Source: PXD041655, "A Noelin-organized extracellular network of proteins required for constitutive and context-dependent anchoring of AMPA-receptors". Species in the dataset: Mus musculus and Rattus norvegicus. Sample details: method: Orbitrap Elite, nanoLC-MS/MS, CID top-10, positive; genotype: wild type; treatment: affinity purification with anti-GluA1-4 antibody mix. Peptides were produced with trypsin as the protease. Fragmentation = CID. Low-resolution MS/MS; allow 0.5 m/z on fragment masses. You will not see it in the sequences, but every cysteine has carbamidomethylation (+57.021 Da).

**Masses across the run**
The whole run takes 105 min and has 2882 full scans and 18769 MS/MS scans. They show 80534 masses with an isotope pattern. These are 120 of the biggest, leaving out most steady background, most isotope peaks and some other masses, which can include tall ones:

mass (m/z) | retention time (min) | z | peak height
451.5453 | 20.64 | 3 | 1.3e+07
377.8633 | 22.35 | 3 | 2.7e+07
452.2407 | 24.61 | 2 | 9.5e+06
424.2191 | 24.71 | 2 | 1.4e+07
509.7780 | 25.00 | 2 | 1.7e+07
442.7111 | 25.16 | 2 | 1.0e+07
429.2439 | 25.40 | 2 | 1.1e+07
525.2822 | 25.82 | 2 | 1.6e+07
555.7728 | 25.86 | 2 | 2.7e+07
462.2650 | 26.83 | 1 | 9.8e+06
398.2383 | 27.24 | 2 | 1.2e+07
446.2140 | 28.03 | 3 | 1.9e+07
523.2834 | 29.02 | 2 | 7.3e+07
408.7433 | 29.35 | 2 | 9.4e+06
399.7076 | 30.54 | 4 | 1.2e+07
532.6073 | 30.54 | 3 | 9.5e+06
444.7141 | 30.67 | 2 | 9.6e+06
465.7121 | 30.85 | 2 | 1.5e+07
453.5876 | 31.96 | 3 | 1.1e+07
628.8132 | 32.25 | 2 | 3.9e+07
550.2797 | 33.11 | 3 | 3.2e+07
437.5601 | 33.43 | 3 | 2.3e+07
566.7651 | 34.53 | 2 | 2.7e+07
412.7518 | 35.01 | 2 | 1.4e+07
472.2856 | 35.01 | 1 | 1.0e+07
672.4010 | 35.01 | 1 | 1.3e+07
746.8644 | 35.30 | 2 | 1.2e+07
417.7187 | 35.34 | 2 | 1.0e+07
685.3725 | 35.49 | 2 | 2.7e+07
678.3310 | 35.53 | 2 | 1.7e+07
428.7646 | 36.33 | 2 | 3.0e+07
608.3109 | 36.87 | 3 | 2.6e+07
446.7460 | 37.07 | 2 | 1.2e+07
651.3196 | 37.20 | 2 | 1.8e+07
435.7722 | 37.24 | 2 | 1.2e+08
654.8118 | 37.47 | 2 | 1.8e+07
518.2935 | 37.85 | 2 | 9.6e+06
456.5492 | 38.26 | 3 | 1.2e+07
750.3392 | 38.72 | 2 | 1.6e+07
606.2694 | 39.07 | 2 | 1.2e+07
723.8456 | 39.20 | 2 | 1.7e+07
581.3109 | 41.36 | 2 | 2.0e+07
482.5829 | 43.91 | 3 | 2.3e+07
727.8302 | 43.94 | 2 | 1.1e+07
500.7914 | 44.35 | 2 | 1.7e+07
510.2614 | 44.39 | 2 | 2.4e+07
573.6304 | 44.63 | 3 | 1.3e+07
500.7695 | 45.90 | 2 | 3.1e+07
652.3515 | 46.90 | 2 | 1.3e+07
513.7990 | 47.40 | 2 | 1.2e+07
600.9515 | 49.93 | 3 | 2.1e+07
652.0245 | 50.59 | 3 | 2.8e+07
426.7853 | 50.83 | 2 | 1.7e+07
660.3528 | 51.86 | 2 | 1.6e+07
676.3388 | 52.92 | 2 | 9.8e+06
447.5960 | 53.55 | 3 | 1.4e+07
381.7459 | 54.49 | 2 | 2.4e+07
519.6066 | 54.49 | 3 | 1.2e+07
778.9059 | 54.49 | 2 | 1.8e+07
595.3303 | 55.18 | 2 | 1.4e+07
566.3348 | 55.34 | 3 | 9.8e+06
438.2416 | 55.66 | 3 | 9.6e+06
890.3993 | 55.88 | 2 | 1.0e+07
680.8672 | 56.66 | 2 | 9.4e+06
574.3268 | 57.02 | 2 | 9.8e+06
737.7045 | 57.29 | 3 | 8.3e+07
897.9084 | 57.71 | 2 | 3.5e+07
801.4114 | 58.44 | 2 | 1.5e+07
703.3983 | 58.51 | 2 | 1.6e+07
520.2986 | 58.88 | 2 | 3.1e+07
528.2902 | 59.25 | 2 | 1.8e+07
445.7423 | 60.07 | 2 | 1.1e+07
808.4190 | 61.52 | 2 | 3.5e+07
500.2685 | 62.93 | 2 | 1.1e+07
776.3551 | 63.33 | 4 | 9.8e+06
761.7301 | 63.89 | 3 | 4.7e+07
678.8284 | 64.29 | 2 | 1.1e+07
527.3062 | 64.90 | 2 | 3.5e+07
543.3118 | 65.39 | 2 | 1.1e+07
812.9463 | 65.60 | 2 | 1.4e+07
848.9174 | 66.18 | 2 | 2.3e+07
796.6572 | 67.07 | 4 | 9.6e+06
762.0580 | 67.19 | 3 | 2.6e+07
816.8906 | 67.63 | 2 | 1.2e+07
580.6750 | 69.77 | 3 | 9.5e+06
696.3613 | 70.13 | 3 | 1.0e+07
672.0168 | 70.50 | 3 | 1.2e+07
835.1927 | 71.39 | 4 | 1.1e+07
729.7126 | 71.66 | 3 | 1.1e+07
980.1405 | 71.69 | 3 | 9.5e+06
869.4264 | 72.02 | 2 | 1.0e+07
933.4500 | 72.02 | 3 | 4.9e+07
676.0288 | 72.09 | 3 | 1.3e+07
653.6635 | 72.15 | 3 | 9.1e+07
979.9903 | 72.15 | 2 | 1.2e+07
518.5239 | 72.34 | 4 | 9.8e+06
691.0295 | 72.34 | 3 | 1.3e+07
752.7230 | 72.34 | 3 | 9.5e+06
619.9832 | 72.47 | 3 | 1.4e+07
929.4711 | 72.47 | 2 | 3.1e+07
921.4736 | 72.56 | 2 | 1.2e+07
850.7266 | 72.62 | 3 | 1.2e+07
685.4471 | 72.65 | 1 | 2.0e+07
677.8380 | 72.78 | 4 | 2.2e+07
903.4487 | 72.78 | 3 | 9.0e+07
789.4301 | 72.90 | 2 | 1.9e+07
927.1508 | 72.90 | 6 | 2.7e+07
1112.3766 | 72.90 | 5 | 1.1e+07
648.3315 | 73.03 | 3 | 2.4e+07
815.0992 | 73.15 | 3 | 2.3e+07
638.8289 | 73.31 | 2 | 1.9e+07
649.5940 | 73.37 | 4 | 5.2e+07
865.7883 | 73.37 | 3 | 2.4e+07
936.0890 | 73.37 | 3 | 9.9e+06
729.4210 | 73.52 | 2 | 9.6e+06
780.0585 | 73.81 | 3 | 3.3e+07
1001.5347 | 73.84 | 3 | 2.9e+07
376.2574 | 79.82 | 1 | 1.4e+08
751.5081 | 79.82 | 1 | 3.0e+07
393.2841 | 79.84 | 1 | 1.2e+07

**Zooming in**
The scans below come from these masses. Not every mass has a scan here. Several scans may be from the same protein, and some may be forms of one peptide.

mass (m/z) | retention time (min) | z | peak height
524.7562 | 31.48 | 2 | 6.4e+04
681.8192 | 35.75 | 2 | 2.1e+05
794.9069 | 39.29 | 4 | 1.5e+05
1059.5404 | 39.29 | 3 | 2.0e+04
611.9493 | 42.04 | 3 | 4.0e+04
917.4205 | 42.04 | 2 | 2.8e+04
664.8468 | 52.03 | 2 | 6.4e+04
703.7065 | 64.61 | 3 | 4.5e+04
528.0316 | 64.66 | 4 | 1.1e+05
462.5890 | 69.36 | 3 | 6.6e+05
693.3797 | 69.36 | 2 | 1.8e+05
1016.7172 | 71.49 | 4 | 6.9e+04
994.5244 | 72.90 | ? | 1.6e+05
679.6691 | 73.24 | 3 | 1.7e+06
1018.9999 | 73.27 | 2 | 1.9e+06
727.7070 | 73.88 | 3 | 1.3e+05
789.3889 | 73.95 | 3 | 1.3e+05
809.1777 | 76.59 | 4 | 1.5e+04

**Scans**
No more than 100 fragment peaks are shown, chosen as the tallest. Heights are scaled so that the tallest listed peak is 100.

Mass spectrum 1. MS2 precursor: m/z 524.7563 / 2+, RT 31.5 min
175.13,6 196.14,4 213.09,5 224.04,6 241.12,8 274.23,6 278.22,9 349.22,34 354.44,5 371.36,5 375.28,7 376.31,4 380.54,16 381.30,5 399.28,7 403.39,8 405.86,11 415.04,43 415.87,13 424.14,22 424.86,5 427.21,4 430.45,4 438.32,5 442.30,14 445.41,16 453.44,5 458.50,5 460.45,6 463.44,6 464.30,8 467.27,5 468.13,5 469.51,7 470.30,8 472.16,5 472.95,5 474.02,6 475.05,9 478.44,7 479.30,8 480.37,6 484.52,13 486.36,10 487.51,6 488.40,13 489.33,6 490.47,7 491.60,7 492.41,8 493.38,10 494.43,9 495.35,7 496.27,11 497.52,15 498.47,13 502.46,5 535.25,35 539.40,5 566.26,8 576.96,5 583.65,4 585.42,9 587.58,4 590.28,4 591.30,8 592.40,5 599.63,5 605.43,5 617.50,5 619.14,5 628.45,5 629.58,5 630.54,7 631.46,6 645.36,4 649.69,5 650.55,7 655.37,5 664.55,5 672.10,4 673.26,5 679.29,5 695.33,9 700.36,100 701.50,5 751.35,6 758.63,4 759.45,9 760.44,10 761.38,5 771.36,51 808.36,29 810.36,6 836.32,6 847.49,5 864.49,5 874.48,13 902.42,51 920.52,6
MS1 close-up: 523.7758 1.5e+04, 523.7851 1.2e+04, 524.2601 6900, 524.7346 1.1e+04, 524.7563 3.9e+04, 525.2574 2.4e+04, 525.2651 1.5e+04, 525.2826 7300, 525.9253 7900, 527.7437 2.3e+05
Assignment: (+27.99)-RLTDADAMK, probability 75% / RLT(+27.99)DADAMK, probability 10% / other, probability 15%
Localization is not certain.
Marked peaks (first sequence): 278.22 y2, 349.22 y3, 464.30 y4, 535.25 y5, 751.35 y7, 864.49 y8, 399.28 b3, 585.42 b5, 700.36 b6, 771.36 b7, 902.42 b8, 496.27 b4-H2O, 701.50 b6 isotope

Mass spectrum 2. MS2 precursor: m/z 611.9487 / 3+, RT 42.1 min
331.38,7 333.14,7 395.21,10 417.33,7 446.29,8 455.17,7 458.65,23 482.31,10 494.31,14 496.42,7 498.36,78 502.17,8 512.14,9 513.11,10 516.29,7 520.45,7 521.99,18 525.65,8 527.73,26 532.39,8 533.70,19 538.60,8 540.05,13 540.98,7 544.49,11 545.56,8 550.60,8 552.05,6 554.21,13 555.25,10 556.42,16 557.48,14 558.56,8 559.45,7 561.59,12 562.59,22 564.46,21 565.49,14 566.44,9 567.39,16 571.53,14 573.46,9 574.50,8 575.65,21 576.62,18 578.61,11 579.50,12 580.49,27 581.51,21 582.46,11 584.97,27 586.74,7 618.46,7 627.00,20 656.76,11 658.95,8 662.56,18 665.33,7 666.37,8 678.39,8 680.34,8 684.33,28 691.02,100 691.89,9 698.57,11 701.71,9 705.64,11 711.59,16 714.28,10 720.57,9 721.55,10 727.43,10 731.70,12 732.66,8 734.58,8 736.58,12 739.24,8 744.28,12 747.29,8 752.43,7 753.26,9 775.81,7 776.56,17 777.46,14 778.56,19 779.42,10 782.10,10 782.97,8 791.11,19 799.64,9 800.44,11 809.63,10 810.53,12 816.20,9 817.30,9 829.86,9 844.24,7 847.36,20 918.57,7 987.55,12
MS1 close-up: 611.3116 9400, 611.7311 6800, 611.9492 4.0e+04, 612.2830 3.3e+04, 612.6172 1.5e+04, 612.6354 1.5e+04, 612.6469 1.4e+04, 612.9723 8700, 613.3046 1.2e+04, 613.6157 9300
Assignment: YAQPAAATAAAYSDSYGR, probability 90%
Marked peaks: 395.21 y3, 482.31 y4, 684.33 y6, 847.36 y7, 918.57 y8, 736.58 y15(2+), 800.44 y16(2+), 987.55 b11, 494.31 b11(2+), 720.57 b15(2+)

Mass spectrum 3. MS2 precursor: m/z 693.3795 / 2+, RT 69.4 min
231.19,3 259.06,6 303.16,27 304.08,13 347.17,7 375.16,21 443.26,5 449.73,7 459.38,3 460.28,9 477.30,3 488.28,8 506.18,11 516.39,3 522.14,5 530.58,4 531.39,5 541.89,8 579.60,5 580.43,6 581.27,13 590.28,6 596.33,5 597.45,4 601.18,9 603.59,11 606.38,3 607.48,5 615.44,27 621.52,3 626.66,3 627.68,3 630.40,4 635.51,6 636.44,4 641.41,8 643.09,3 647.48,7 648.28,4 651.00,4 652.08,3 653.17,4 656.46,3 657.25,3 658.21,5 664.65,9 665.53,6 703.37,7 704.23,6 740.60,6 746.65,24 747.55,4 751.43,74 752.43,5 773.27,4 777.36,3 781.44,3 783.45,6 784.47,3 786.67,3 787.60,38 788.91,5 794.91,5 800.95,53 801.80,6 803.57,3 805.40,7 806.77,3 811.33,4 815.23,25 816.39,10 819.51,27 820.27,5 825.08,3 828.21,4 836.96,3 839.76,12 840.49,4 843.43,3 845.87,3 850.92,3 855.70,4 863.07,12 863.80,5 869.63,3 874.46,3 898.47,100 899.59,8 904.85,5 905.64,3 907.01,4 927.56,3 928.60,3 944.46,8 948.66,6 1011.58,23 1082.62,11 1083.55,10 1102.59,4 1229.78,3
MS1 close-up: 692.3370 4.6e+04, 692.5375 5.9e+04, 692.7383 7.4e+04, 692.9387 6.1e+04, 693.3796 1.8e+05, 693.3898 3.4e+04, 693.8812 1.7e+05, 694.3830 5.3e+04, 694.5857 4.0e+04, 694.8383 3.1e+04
Assignment: GVFAIFGLYDKR, probability 99%
Marked peaks: 303.16 y2, 581.27 y4, 751.43 y6, 898.47 y7, 1011.58 y8, 506.18 y8(2+), 1082.62 y9, 541.89 y9(2+), 615.44 y10(2+), 375.16 b4, 488.28 b5, 805.40 b8, 1083.55 b10, 347.17 a4, 460.28 a5, 752.43 y6 isotope, 899.59 y7 isotope

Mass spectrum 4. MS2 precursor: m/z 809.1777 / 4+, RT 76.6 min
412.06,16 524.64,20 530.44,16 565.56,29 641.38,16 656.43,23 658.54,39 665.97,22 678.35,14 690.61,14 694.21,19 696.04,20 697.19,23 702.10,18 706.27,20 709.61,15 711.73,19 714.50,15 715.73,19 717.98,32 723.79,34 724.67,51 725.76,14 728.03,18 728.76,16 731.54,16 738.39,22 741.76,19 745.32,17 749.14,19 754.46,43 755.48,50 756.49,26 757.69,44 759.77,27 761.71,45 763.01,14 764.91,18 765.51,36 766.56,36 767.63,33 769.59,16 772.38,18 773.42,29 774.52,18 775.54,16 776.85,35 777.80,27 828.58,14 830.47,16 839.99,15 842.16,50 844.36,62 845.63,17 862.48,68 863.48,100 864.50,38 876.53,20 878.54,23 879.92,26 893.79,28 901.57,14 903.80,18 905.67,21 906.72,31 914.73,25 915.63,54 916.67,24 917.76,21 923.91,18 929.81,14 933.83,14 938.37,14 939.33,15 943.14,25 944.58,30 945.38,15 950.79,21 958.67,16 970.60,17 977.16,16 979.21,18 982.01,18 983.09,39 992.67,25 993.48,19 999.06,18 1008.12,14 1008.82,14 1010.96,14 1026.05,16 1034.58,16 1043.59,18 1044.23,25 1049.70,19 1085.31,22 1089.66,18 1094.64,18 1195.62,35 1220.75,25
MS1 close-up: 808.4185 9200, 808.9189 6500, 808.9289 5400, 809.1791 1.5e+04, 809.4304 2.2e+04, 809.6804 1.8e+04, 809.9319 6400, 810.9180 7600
Assignment: MAASLSELSGTVAQTVTQ(+0.98)VQTTLASVQELLR, probability 30% / MAASLSELSGTVAQ(+0.98)TVTQVQTTLASVQELLR, probability 20% / MAASLSELSGTVAQTVTQVQ(+0.98)TTLASVQELLR, probability 20% / other, probability 30%
Localization is not certain.
Marked peaks (first sequence): 530.44 y4, 658.54 y5, 757.69 y6, 915.63 y8, 944.58 y17(2+), 1008.82 y18(2+), 724.67 b15(2+), 1195.62 b24(2+), 844.36 y7 or y15(2+), 1044.23 y19(2+) or b21-H2O(2+), 916.67 y8 isotope

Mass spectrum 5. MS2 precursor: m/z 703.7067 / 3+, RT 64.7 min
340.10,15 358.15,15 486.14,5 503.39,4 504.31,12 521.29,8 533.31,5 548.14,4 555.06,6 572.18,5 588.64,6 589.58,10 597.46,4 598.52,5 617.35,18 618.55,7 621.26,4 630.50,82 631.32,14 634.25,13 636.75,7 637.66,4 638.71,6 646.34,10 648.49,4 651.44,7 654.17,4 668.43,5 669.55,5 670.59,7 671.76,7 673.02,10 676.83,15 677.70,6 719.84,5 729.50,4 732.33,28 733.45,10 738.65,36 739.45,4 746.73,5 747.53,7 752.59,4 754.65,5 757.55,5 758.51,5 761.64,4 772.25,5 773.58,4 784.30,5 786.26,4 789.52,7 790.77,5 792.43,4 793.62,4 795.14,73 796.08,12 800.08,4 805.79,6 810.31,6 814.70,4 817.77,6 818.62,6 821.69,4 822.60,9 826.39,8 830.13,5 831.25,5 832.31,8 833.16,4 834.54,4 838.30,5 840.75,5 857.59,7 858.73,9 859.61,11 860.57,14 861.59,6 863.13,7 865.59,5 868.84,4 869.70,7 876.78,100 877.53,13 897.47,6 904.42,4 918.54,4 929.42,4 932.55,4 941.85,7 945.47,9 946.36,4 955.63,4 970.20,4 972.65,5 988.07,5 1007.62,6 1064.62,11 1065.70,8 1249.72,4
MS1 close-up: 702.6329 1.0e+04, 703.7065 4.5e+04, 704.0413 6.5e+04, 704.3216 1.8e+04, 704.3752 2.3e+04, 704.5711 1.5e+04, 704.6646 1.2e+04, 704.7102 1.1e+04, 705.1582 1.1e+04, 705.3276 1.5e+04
Assignment: GYHYIIANLGFKDISLER, probability 99%
Marked peaks: 504.31 y4, 617.35 y5, 732.33 y6, 860.57 y7, 1007.62 y8, 1064.62 y9, 589.58 y10(2+), 646.34 y11(2+), 738.65 y13(2+), 795.14 y14(2+), 876.78 y15(2+), 945.47 y16(2+), 630.50 y16(3+), 358.15 b3, 521.29 b4, 634.25 b5, 932.55 b8, 1249.72 b11, 673.02 y12-H2O(2+), 340.10 b3-H2O, 618.55 y5 isotope, 733.45 y6 isotope, 861.59 y7 isotope, 1065.70 y9 isotope

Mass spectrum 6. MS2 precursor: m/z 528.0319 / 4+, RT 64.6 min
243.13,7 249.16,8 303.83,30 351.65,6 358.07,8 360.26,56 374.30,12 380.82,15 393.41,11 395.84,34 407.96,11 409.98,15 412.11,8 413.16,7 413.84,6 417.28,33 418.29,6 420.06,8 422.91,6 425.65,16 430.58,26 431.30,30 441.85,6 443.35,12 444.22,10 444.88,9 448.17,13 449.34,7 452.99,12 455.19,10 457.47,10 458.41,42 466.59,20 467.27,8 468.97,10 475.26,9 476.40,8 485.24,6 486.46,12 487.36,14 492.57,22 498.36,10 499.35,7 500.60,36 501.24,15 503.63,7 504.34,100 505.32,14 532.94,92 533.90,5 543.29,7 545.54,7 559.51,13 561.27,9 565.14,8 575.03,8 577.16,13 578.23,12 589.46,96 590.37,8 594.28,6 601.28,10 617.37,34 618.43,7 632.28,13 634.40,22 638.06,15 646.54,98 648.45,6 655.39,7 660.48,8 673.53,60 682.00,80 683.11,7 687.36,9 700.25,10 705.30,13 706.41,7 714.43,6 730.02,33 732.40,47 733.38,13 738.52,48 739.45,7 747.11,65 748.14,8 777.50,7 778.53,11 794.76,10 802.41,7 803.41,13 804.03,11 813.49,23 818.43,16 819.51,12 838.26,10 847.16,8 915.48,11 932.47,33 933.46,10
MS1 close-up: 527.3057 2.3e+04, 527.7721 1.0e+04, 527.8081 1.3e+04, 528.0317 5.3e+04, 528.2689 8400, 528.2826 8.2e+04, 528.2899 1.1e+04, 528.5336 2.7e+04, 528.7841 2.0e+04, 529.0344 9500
The same neutral mass as scan 5, at another charge and at about the same time. The peaks in common include that scan's b5, b8, y4, y5, y6, y10(2+), y11(2+) and y13(2+).
Assignment: GYHYIIANLGFKDISLER, probability 99%
Marked peaks: 417.28 y3, 504.34 y4, 617.37 y5, 732.40 y6, 532.94 y9(2+), 589.46 y10(2+), 646.54 y11(2+), 682.00 y12(2+), 738.52 y13(2+), 358.07 b3, 634.40 b5, 374.30 b6(2+), 818.43 b7, 932.47 b8, 747.11 b13(2+), 803.41 b14(2+), 847.16 b15(2+), 714.43 y6-H2O, 915.48 b8-NH3, 418.29 y3 isotope, 505.32 y4 isotope, 618.43 y5 isotope, 733.38 y6 isotope, 933.46 b8 isotope

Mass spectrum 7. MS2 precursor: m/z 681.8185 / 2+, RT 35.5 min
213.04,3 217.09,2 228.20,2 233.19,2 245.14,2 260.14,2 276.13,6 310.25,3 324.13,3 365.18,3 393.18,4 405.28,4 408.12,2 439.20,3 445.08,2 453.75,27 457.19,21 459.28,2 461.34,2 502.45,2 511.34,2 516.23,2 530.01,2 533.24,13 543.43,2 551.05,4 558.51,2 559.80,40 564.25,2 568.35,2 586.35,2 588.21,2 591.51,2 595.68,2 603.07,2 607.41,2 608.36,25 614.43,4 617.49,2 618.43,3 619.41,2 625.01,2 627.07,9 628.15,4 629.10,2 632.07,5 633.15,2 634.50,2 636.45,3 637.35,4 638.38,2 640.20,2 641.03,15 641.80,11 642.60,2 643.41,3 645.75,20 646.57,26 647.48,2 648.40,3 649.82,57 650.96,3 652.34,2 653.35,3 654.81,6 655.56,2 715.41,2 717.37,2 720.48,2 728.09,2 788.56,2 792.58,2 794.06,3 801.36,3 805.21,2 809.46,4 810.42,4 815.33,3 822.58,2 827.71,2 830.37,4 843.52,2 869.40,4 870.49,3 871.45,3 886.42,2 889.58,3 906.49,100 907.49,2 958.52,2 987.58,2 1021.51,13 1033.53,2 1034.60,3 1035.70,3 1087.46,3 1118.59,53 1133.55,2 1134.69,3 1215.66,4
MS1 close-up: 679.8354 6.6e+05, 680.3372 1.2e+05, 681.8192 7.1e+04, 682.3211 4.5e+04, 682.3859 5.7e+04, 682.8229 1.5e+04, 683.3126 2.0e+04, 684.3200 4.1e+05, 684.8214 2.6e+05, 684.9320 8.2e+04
Assignment: M(+15.99)PPDPYLQETR, probability 99%
Marked peaks: 276.13 y2, 533.24 y4, 646.57 y5, 809.46 y6, 906.49 y7, 453.75 y7(2+), 1021.51 y8, 1118.59 y9, 559.80 y9(2+), 1215.66 y10, 608.36 y10(2+), 245.14 b2, 457.19 b4, 717.37 b6, 830.37 b7, 958.52 b8, 1087.46 b9, 516.23 y4-NH3, 324.13 b3-H2O, 439.20 b4-H2O, 647.48 y5 isotope, 907.49 y7 isotope

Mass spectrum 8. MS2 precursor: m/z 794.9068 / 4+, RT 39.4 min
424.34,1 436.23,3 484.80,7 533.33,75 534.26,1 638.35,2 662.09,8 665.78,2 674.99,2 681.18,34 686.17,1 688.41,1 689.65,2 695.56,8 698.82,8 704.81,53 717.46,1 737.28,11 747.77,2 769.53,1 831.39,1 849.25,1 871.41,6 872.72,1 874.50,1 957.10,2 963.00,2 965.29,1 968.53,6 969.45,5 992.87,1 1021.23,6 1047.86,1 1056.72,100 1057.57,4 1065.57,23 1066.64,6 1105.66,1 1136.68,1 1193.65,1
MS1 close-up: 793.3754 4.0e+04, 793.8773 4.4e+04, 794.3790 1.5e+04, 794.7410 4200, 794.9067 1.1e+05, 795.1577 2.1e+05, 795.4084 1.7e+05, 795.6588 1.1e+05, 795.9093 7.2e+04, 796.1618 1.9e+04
Assignment: GPSSSATLPRPPHHAPPGPAAGAPPPGCATLPR, probability 90%
Marked peaks: 871.41 y8, 436.23 y8(2+), 968.53 y9, 484.80 y9(2+), 1065.57 y10, 533.33 y10(2+), 957.10 b20(2+), 662.09 b21(3+), 1021.23 b22(2+), 681.18 b22(3+), 1056.72 b23(2+), 704.81 b23(3+), 737.28 b24(3+), 1066.64 y10 isotope

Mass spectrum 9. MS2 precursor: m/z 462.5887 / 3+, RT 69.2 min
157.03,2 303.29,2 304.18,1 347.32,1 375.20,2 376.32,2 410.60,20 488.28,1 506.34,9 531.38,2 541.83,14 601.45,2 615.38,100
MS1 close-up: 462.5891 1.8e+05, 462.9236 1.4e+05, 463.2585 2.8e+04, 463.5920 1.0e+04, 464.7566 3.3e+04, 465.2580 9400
The same neutral mass as scan 3, in a different charge state and at about the same time. Shared peaks include scan 3's b4, b5, y8(2+), y9(2+) and y10(2+).
Assignment: GVFAIFGLYDKR, probability 99%
Marked peaks: 506.34 y8(2+), 541.83 y9(2+), 615.38 y10(2+), 410.60 y10(3+), 375.20 b4, 488.28 b5

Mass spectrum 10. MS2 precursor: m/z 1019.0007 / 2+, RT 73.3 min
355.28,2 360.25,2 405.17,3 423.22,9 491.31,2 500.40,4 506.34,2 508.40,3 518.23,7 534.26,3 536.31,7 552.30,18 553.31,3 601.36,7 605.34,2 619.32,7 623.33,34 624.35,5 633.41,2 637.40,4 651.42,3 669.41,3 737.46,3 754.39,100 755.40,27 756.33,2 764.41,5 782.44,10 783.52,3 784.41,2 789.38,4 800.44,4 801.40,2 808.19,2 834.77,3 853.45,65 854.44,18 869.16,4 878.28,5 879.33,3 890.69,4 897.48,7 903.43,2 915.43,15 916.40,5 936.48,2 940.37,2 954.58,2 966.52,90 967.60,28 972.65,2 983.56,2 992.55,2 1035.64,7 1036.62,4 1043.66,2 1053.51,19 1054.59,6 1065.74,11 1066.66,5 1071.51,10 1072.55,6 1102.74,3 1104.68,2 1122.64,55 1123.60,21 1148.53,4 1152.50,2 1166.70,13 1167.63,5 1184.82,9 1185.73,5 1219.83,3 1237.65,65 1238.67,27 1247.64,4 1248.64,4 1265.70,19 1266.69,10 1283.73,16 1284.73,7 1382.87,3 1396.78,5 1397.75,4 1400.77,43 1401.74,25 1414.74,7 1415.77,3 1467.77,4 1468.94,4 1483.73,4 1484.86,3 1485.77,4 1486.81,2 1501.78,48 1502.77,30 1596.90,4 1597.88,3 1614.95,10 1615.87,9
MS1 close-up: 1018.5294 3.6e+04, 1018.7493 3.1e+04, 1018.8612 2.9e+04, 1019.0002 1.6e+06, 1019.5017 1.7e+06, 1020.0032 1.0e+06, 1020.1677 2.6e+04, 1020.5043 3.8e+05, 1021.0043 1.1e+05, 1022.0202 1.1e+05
Assignment: YTSALTYDGVLVMAETFR, probability 99%
Marked peaks: 552.30 y4, 623.33 y5, 754.39 y6, 853.45 y7, 966.52 y8, 1065.74 y9, 1122.64 y10, 1237.65 y11, 1400.77 y12, 1501.78 y13, 536.31 b5, 637.40 b6, 800.44 b7, 915.43 b8, 1071.51 b10, 1283.73 b12, 1414.74 b13, 1485.77 b14, 534.26 y4-H2O, 605.34 y5-H2O, 1104.68 y10-H2O, 1483.73 y13-H2O, 518.23 b5-H2O, 782.44 b7-H2O, 897.48 b8-H2O, 1053.51 b10-H2O, 1166.70 b11-H2O, 1265.70 b12-H2O, 1396.78 b13-H2O, 1467.77 b14-H2O, 508.40 a5, 423.22 b4 or y3, 1614.95 y14 or b15, 553.31 y4 isotope, 624.35 y5 isotope, 755.40 y6 isotope, 783.52 b7-H2O isotope, 801.40 b7 isotope, 854.44 y7 isotope, 916.40 b8 isotope, 967.60 y8 isotope, 1054.59 b10-H2O isotope, 1066.66 y9 isotope, 1072.55 b10 isotope, 1123.60 y10 isotope, 1167.63 b11-H2O isotope, 1238.67 y11 isotope, 1266.69 b12-H2O isotope, 1284.73 b12 isotope, 1397.75 b13-H2O isotope, 1401.74 y12 isotope, 1415.77 b13 isotope, 1484.86 y13-H2O isotope, 1486.81 b14 isotope, 1502.77 y13 isotope

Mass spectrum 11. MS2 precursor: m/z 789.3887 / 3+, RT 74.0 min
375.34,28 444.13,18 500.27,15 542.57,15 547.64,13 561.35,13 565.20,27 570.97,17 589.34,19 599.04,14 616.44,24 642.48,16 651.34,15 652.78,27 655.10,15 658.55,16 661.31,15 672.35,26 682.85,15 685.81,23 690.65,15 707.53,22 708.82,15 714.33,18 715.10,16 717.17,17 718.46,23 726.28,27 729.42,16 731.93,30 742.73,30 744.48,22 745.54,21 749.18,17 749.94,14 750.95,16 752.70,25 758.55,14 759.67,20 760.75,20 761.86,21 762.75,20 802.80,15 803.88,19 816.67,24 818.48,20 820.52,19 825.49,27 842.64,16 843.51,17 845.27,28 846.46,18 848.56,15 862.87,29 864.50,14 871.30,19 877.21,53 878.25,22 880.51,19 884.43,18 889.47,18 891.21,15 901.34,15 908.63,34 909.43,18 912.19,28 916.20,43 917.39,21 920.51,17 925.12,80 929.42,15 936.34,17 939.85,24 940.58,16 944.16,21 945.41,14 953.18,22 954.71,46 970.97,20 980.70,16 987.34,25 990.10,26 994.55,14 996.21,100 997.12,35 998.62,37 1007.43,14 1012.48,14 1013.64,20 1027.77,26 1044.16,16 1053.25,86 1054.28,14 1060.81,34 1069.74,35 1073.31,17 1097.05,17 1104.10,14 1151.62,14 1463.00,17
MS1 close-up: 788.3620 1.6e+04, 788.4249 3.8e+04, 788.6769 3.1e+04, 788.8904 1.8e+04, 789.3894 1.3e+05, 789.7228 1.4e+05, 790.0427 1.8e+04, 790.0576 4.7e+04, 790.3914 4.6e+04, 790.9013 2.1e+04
Assignment: EVAAFAQFGS(+27.99)DLDAATQQLLSR, probability 85% / other, probability 15%
Marked peaks: 845.27 y7, 916.20 y8, 987.34 y9, 825.49 y15(2+), 889.47 y16(2+), 925.12 y17(2+), 998.62 y18(2+), 1069.74 y20(2+), 717.17 b7, 939.85 b18(2+), 996.21 b19(2+), 1053.25 b20(2+), 726.28 y6-H2O or b14(2+), 846.46 y7 isotope, 917.39 y8 isotope

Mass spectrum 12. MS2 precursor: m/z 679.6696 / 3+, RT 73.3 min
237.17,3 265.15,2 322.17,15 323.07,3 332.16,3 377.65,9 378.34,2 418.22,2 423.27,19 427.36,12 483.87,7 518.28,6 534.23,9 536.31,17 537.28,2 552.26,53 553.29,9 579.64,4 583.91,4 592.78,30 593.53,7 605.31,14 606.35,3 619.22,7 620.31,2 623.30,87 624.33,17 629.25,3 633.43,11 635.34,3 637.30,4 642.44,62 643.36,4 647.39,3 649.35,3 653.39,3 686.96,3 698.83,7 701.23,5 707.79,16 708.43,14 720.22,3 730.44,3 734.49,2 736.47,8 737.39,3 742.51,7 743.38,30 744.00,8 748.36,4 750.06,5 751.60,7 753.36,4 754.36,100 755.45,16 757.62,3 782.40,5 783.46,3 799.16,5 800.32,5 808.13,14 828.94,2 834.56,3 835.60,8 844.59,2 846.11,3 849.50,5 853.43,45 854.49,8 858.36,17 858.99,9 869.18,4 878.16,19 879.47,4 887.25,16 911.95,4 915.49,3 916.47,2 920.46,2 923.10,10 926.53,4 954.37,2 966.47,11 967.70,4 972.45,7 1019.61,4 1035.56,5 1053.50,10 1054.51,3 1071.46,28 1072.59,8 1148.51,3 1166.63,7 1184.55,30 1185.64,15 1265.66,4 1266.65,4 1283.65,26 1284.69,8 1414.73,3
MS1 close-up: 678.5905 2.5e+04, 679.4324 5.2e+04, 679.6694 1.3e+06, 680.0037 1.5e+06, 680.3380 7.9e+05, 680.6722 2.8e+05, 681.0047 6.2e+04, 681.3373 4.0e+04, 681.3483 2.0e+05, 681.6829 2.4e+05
Same neutral mass as scan 10, at another charge and at about the same time. Recurring here: scan 10's b10, b12, b13, y4, y5, y6, y7 and y8.
Assignment: YTSALTYDGVLVMAETFR, probability 99%
Marked peaks: 322.17 y2, 423.27 y3, 552.26 y4, 623.30 y5, 754.36 y6, 377.65 y6(2+), 853.43 y7, 427.36 y7(2+), 966.47 y8, 887.25 y16(2+), 265.15 b2, 536.31 b5, 637.30 b6, 915.49 b8, 972.45 b9, 1071.46 b10, 1184.55 b11, 592.78 b11(2+), 1283.65 b12, 642.44 b12(2+), 1414.73 b13, 707.79 b13(2+), 743.38 b14(2+), 858.36 b16(2+), 534.23 y4-H2O, 605.31 y5-H2O, 878.16 y16-H2O(2+), 518.28 b5-H2O, 782.40 b7-H2O, 1053.50 b10-H2O, 1265.66 b12-H2O, 633.43 b12-H2O(2+), 923.10 b17-H2O(2+), 237.17 a2, 808.13 y14(2+) or b15(2+), 537.28 b5 isotope, 553.29 y4 isotope, 624.33 y5 isotope, 755.45 y6 isotope, 783.46 b7-H2O isotope, 854.49 y7 isotope, 1054.51 b10-H2O isotope, 1072.59 b10 isotope, 1185.64 b11 isotope, 1266.65 b12-H2O isotope, 1284.69 b12 isotope

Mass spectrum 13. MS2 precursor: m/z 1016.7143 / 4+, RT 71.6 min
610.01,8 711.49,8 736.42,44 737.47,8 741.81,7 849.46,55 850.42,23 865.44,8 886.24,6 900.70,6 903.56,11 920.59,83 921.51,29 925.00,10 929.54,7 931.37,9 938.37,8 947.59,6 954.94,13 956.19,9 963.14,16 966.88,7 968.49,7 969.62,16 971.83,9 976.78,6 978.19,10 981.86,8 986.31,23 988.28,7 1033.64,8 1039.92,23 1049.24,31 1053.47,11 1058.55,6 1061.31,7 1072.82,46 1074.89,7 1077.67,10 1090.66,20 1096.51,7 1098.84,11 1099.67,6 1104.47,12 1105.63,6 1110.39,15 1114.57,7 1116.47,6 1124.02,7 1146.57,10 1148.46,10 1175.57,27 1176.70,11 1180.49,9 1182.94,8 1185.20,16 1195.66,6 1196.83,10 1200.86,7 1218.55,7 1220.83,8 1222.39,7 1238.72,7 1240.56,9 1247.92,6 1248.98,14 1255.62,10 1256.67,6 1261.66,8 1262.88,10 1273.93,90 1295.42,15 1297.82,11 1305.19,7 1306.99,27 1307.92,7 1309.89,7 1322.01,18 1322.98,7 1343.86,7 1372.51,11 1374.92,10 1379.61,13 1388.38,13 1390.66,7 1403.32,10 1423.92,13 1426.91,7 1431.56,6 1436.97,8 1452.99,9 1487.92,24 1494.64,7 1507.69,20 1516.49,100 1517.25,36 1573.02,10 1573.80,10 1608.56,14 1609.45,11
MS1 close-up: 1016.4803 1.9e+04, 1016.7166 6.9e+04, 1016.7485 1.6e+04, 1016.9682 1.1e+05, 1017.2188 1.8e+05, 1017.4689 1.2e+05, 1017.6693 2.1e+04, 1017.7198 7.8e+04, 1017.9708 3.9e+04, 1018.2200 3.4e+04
Assignment: GILGYTEDQVLSCDFNSNSHSSTFDAGAGIALNDNFVK, probability 90%
Marked peaks: 736.42 y6, 920.59 y8, 1033.64 y9, 1090.66 y10, 610.01 y12(2+), 1494.64 y28(2+), 1072.82 y30(3+), 1388.38 b25(2+), 1423.92 b26(2+), 1487.92 b28(2+), 1516.49 b29(2+), 1573.02 b30(2+), 1058.55 b10-H2O, 849.46 y7 or b8, 1608.56 y30(2+) or b31(2+), 737.47 y6 isotope, 921.51 y8 isotope

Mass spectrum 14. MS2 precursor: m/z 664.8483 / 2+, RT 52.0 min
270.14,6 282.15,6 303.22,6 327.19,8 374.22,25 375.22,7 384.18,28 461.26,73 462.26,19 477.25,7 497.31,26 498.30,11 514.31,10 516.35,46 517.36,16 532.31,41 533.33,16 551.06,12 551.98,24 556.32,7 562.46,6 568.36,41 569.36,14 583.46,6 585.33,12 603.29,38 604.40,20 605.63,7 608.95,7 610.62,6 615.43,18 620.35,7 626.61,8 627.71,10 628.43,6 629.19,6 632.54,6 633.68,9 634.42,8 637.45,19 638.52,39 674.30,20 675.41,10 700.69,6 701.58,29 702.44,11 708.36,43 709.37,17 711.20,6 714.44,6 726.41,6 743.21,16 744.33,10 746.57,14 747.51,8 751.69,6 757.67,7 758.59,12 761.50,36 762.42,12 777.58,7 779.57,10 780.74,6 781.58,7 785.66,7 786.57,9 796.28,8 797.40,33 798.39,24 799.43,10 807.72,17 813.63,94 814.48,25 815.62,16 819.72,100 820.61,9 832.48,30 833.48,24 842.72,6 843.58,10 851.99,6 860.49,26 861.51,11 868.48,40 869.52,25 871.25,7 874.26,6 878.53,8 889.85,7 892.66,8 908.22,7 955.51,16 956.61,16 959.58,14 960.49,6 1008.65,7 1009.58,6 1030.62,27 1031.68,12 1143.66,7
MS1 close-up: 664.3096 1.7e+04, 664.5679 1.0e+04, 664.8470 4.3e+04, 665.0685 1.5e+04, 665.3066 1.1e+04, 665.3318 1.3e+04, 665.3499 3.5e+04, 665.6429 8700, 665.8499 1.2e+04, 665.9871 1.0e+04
Assignment: (+27.99)-LGAGGLASAAASAQR, probability 90%
Marked peaks: 303.22 y2, 374.22 y3, 461.26 y4, 532.31 y5, 603.29 y6, 674.30 y7, 761.50 y8, 832.48 y9, 270.14 b3, 327.19 b4, 384.18 b5, 497.31 b6, 568.36 b7, 726.41 b9, 797.40 b10, 868.48 b11, 955.51 b12, 514.31 y5-H2O, 637.45 b8-H2O, 708.36 b9-H2O, 1008.65 b13-H2O, 585.33 y6-H2O or y14-H2O(2+), 375.22 y3 isotope, 462.26 y4 isotope, 498.30 b6 isotope, 533.33 y5 isotope, 569.36 b7 isotope, 675.41 y7 isotope, 709.37 b9-H2O isotope, 762.42 y8 isotope, 869.52 b11 isotope

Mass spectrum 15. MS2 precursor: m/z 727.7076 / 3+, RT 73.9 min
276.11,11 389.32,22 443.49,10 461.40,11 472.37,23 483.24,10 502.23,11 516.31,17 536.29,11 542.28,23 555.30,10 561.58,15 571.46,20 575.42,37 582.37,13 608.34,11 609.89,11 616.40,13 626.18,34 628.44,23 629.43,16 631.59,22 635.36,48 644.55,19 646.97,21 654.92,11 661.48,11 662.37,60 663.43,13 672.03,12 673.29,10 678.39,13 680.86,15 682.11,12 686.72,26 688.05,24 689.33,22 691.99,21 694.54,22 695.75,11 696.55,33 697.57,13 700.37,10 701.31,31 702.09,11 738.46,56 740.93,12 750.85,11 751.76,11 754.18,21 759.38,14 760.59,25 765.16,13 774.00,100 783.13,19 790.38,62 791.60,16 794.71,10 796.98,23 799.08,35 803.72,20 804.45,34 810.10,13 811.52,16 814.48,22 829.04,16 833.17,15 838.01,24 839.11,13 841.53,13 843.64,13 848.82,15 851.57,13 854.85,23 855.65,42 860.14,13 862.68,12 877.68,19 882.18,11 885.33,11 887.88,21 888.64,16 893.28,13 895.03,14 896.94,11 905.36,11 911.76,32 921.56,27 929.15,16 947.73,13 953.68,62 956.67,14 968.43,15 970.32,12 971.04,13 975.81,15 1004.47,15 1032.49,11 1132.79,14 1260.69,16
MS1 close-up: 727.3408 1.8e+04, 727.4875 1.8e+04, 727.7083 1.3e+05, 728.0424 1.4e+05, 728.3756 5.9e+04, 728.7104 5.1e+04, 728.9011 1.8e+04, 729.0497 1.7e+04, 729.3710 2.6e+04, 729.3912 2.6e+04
Assignment: VFLFQAPSLEQMQSWITR, probability 99%
Marked peaks: 276.11 y2, 389.32 y3, 575.42 y4, 662.37 y5, 790.38 y6, 921.56 y7, 738.46 y12(2+), 774.00 y13(2+), 838.01 y14(2+), 911.76 y15(2+), 635.36 b5, 1260.69 b11, 696.55 b12(2+), 760.59 b13(2+), 896.94 b15(2+), 953.68 b16(2+), 689.33 b6-NH3, 1032.49 y8-NH3 or y17-H2O(2+), 663.43 y5 isotope

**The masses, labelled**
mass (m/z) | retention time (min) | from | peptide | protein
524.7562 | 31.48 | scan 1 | (+27.99)-RLTDADAMK (site uncertain) | Atp5f1a
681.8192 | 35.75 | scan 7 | M(+15.99)PPDPYLQETR | Prrt1
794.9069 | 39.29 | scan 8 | GPSSSATLPRPPHHAPPGPAAGAPPPGCATLPR | Prrt1
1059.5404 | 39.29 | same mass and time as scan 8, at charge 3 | GPSSSATLPRPPHHAPPGPAAGAPPPGCATLPR | Prrt1
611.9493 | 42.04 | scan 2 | YAQPAAATAAAYSDSYGR | Rbfox3
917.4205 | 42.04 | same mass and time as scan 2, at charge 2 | YAQPAAATAAAYSDSYGR | Rbfox3
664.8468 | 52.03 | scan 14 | (+27.99)-LGAGGLASAAASAQR | Prrt1
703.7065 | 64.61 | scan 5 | GYHYIIANLGFKDISLER | Gria4
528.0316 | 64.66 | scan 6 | GYHYIIANLGFKDISLER | Gria4
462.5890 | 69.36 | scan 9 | GVFAIFGLYDKR | Gria4
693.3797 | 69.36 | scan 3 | GVFAIFGLYDKR | Gria4
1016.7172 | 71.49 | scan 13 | GILGYTEDQVLSCDFNSNSHSSTFDAGAGIALNDNFVK | glyceraldehyde-3-phosphate dehydrogenase (phosphorylating) (A0ABK0L5J2)
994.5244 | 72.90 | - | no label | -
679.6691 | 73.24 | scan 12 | YTSALTYDGVLVMAETFR | Gria4
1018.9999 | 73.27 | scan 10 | YTSALTYDGVLVMAETFR | Gria4
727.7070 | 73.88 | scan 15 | VFLFQAPSLEQMQSWITR | Psd
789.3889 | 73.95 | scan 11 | EVAAFAQFGS(+27.99)DLDAATQQLLSR | Atp5f1a
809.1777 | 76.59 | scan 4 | MAASLSELSGTVAQTVTQ(+0.98)VQTTLASVQELLR (only a guess) | Pex14, if the peptide is right

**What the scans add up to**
- Scans 1 and 11: 2 peptides of ATP synthase F(1) complex subunit alpha, mitochondrial (Atp5f1a, Q03265). These scans cover residues 262-270 and 442-463 of its 553 residues.
- Scans 3, 5, 6, 9, 10 and 12: 3 peptides of Glutamate receptor 4 (Gria4, Q9Z2W8). These scans cover residues 90-101, 234-251 and 296-313 of its 902 residues.
- Scans 7, 8 and 14: 3 peptides of Proline-rich transmembrane protein 1 (Prrt1, O35449). These scans cover residues 59-117 of its 306 residues.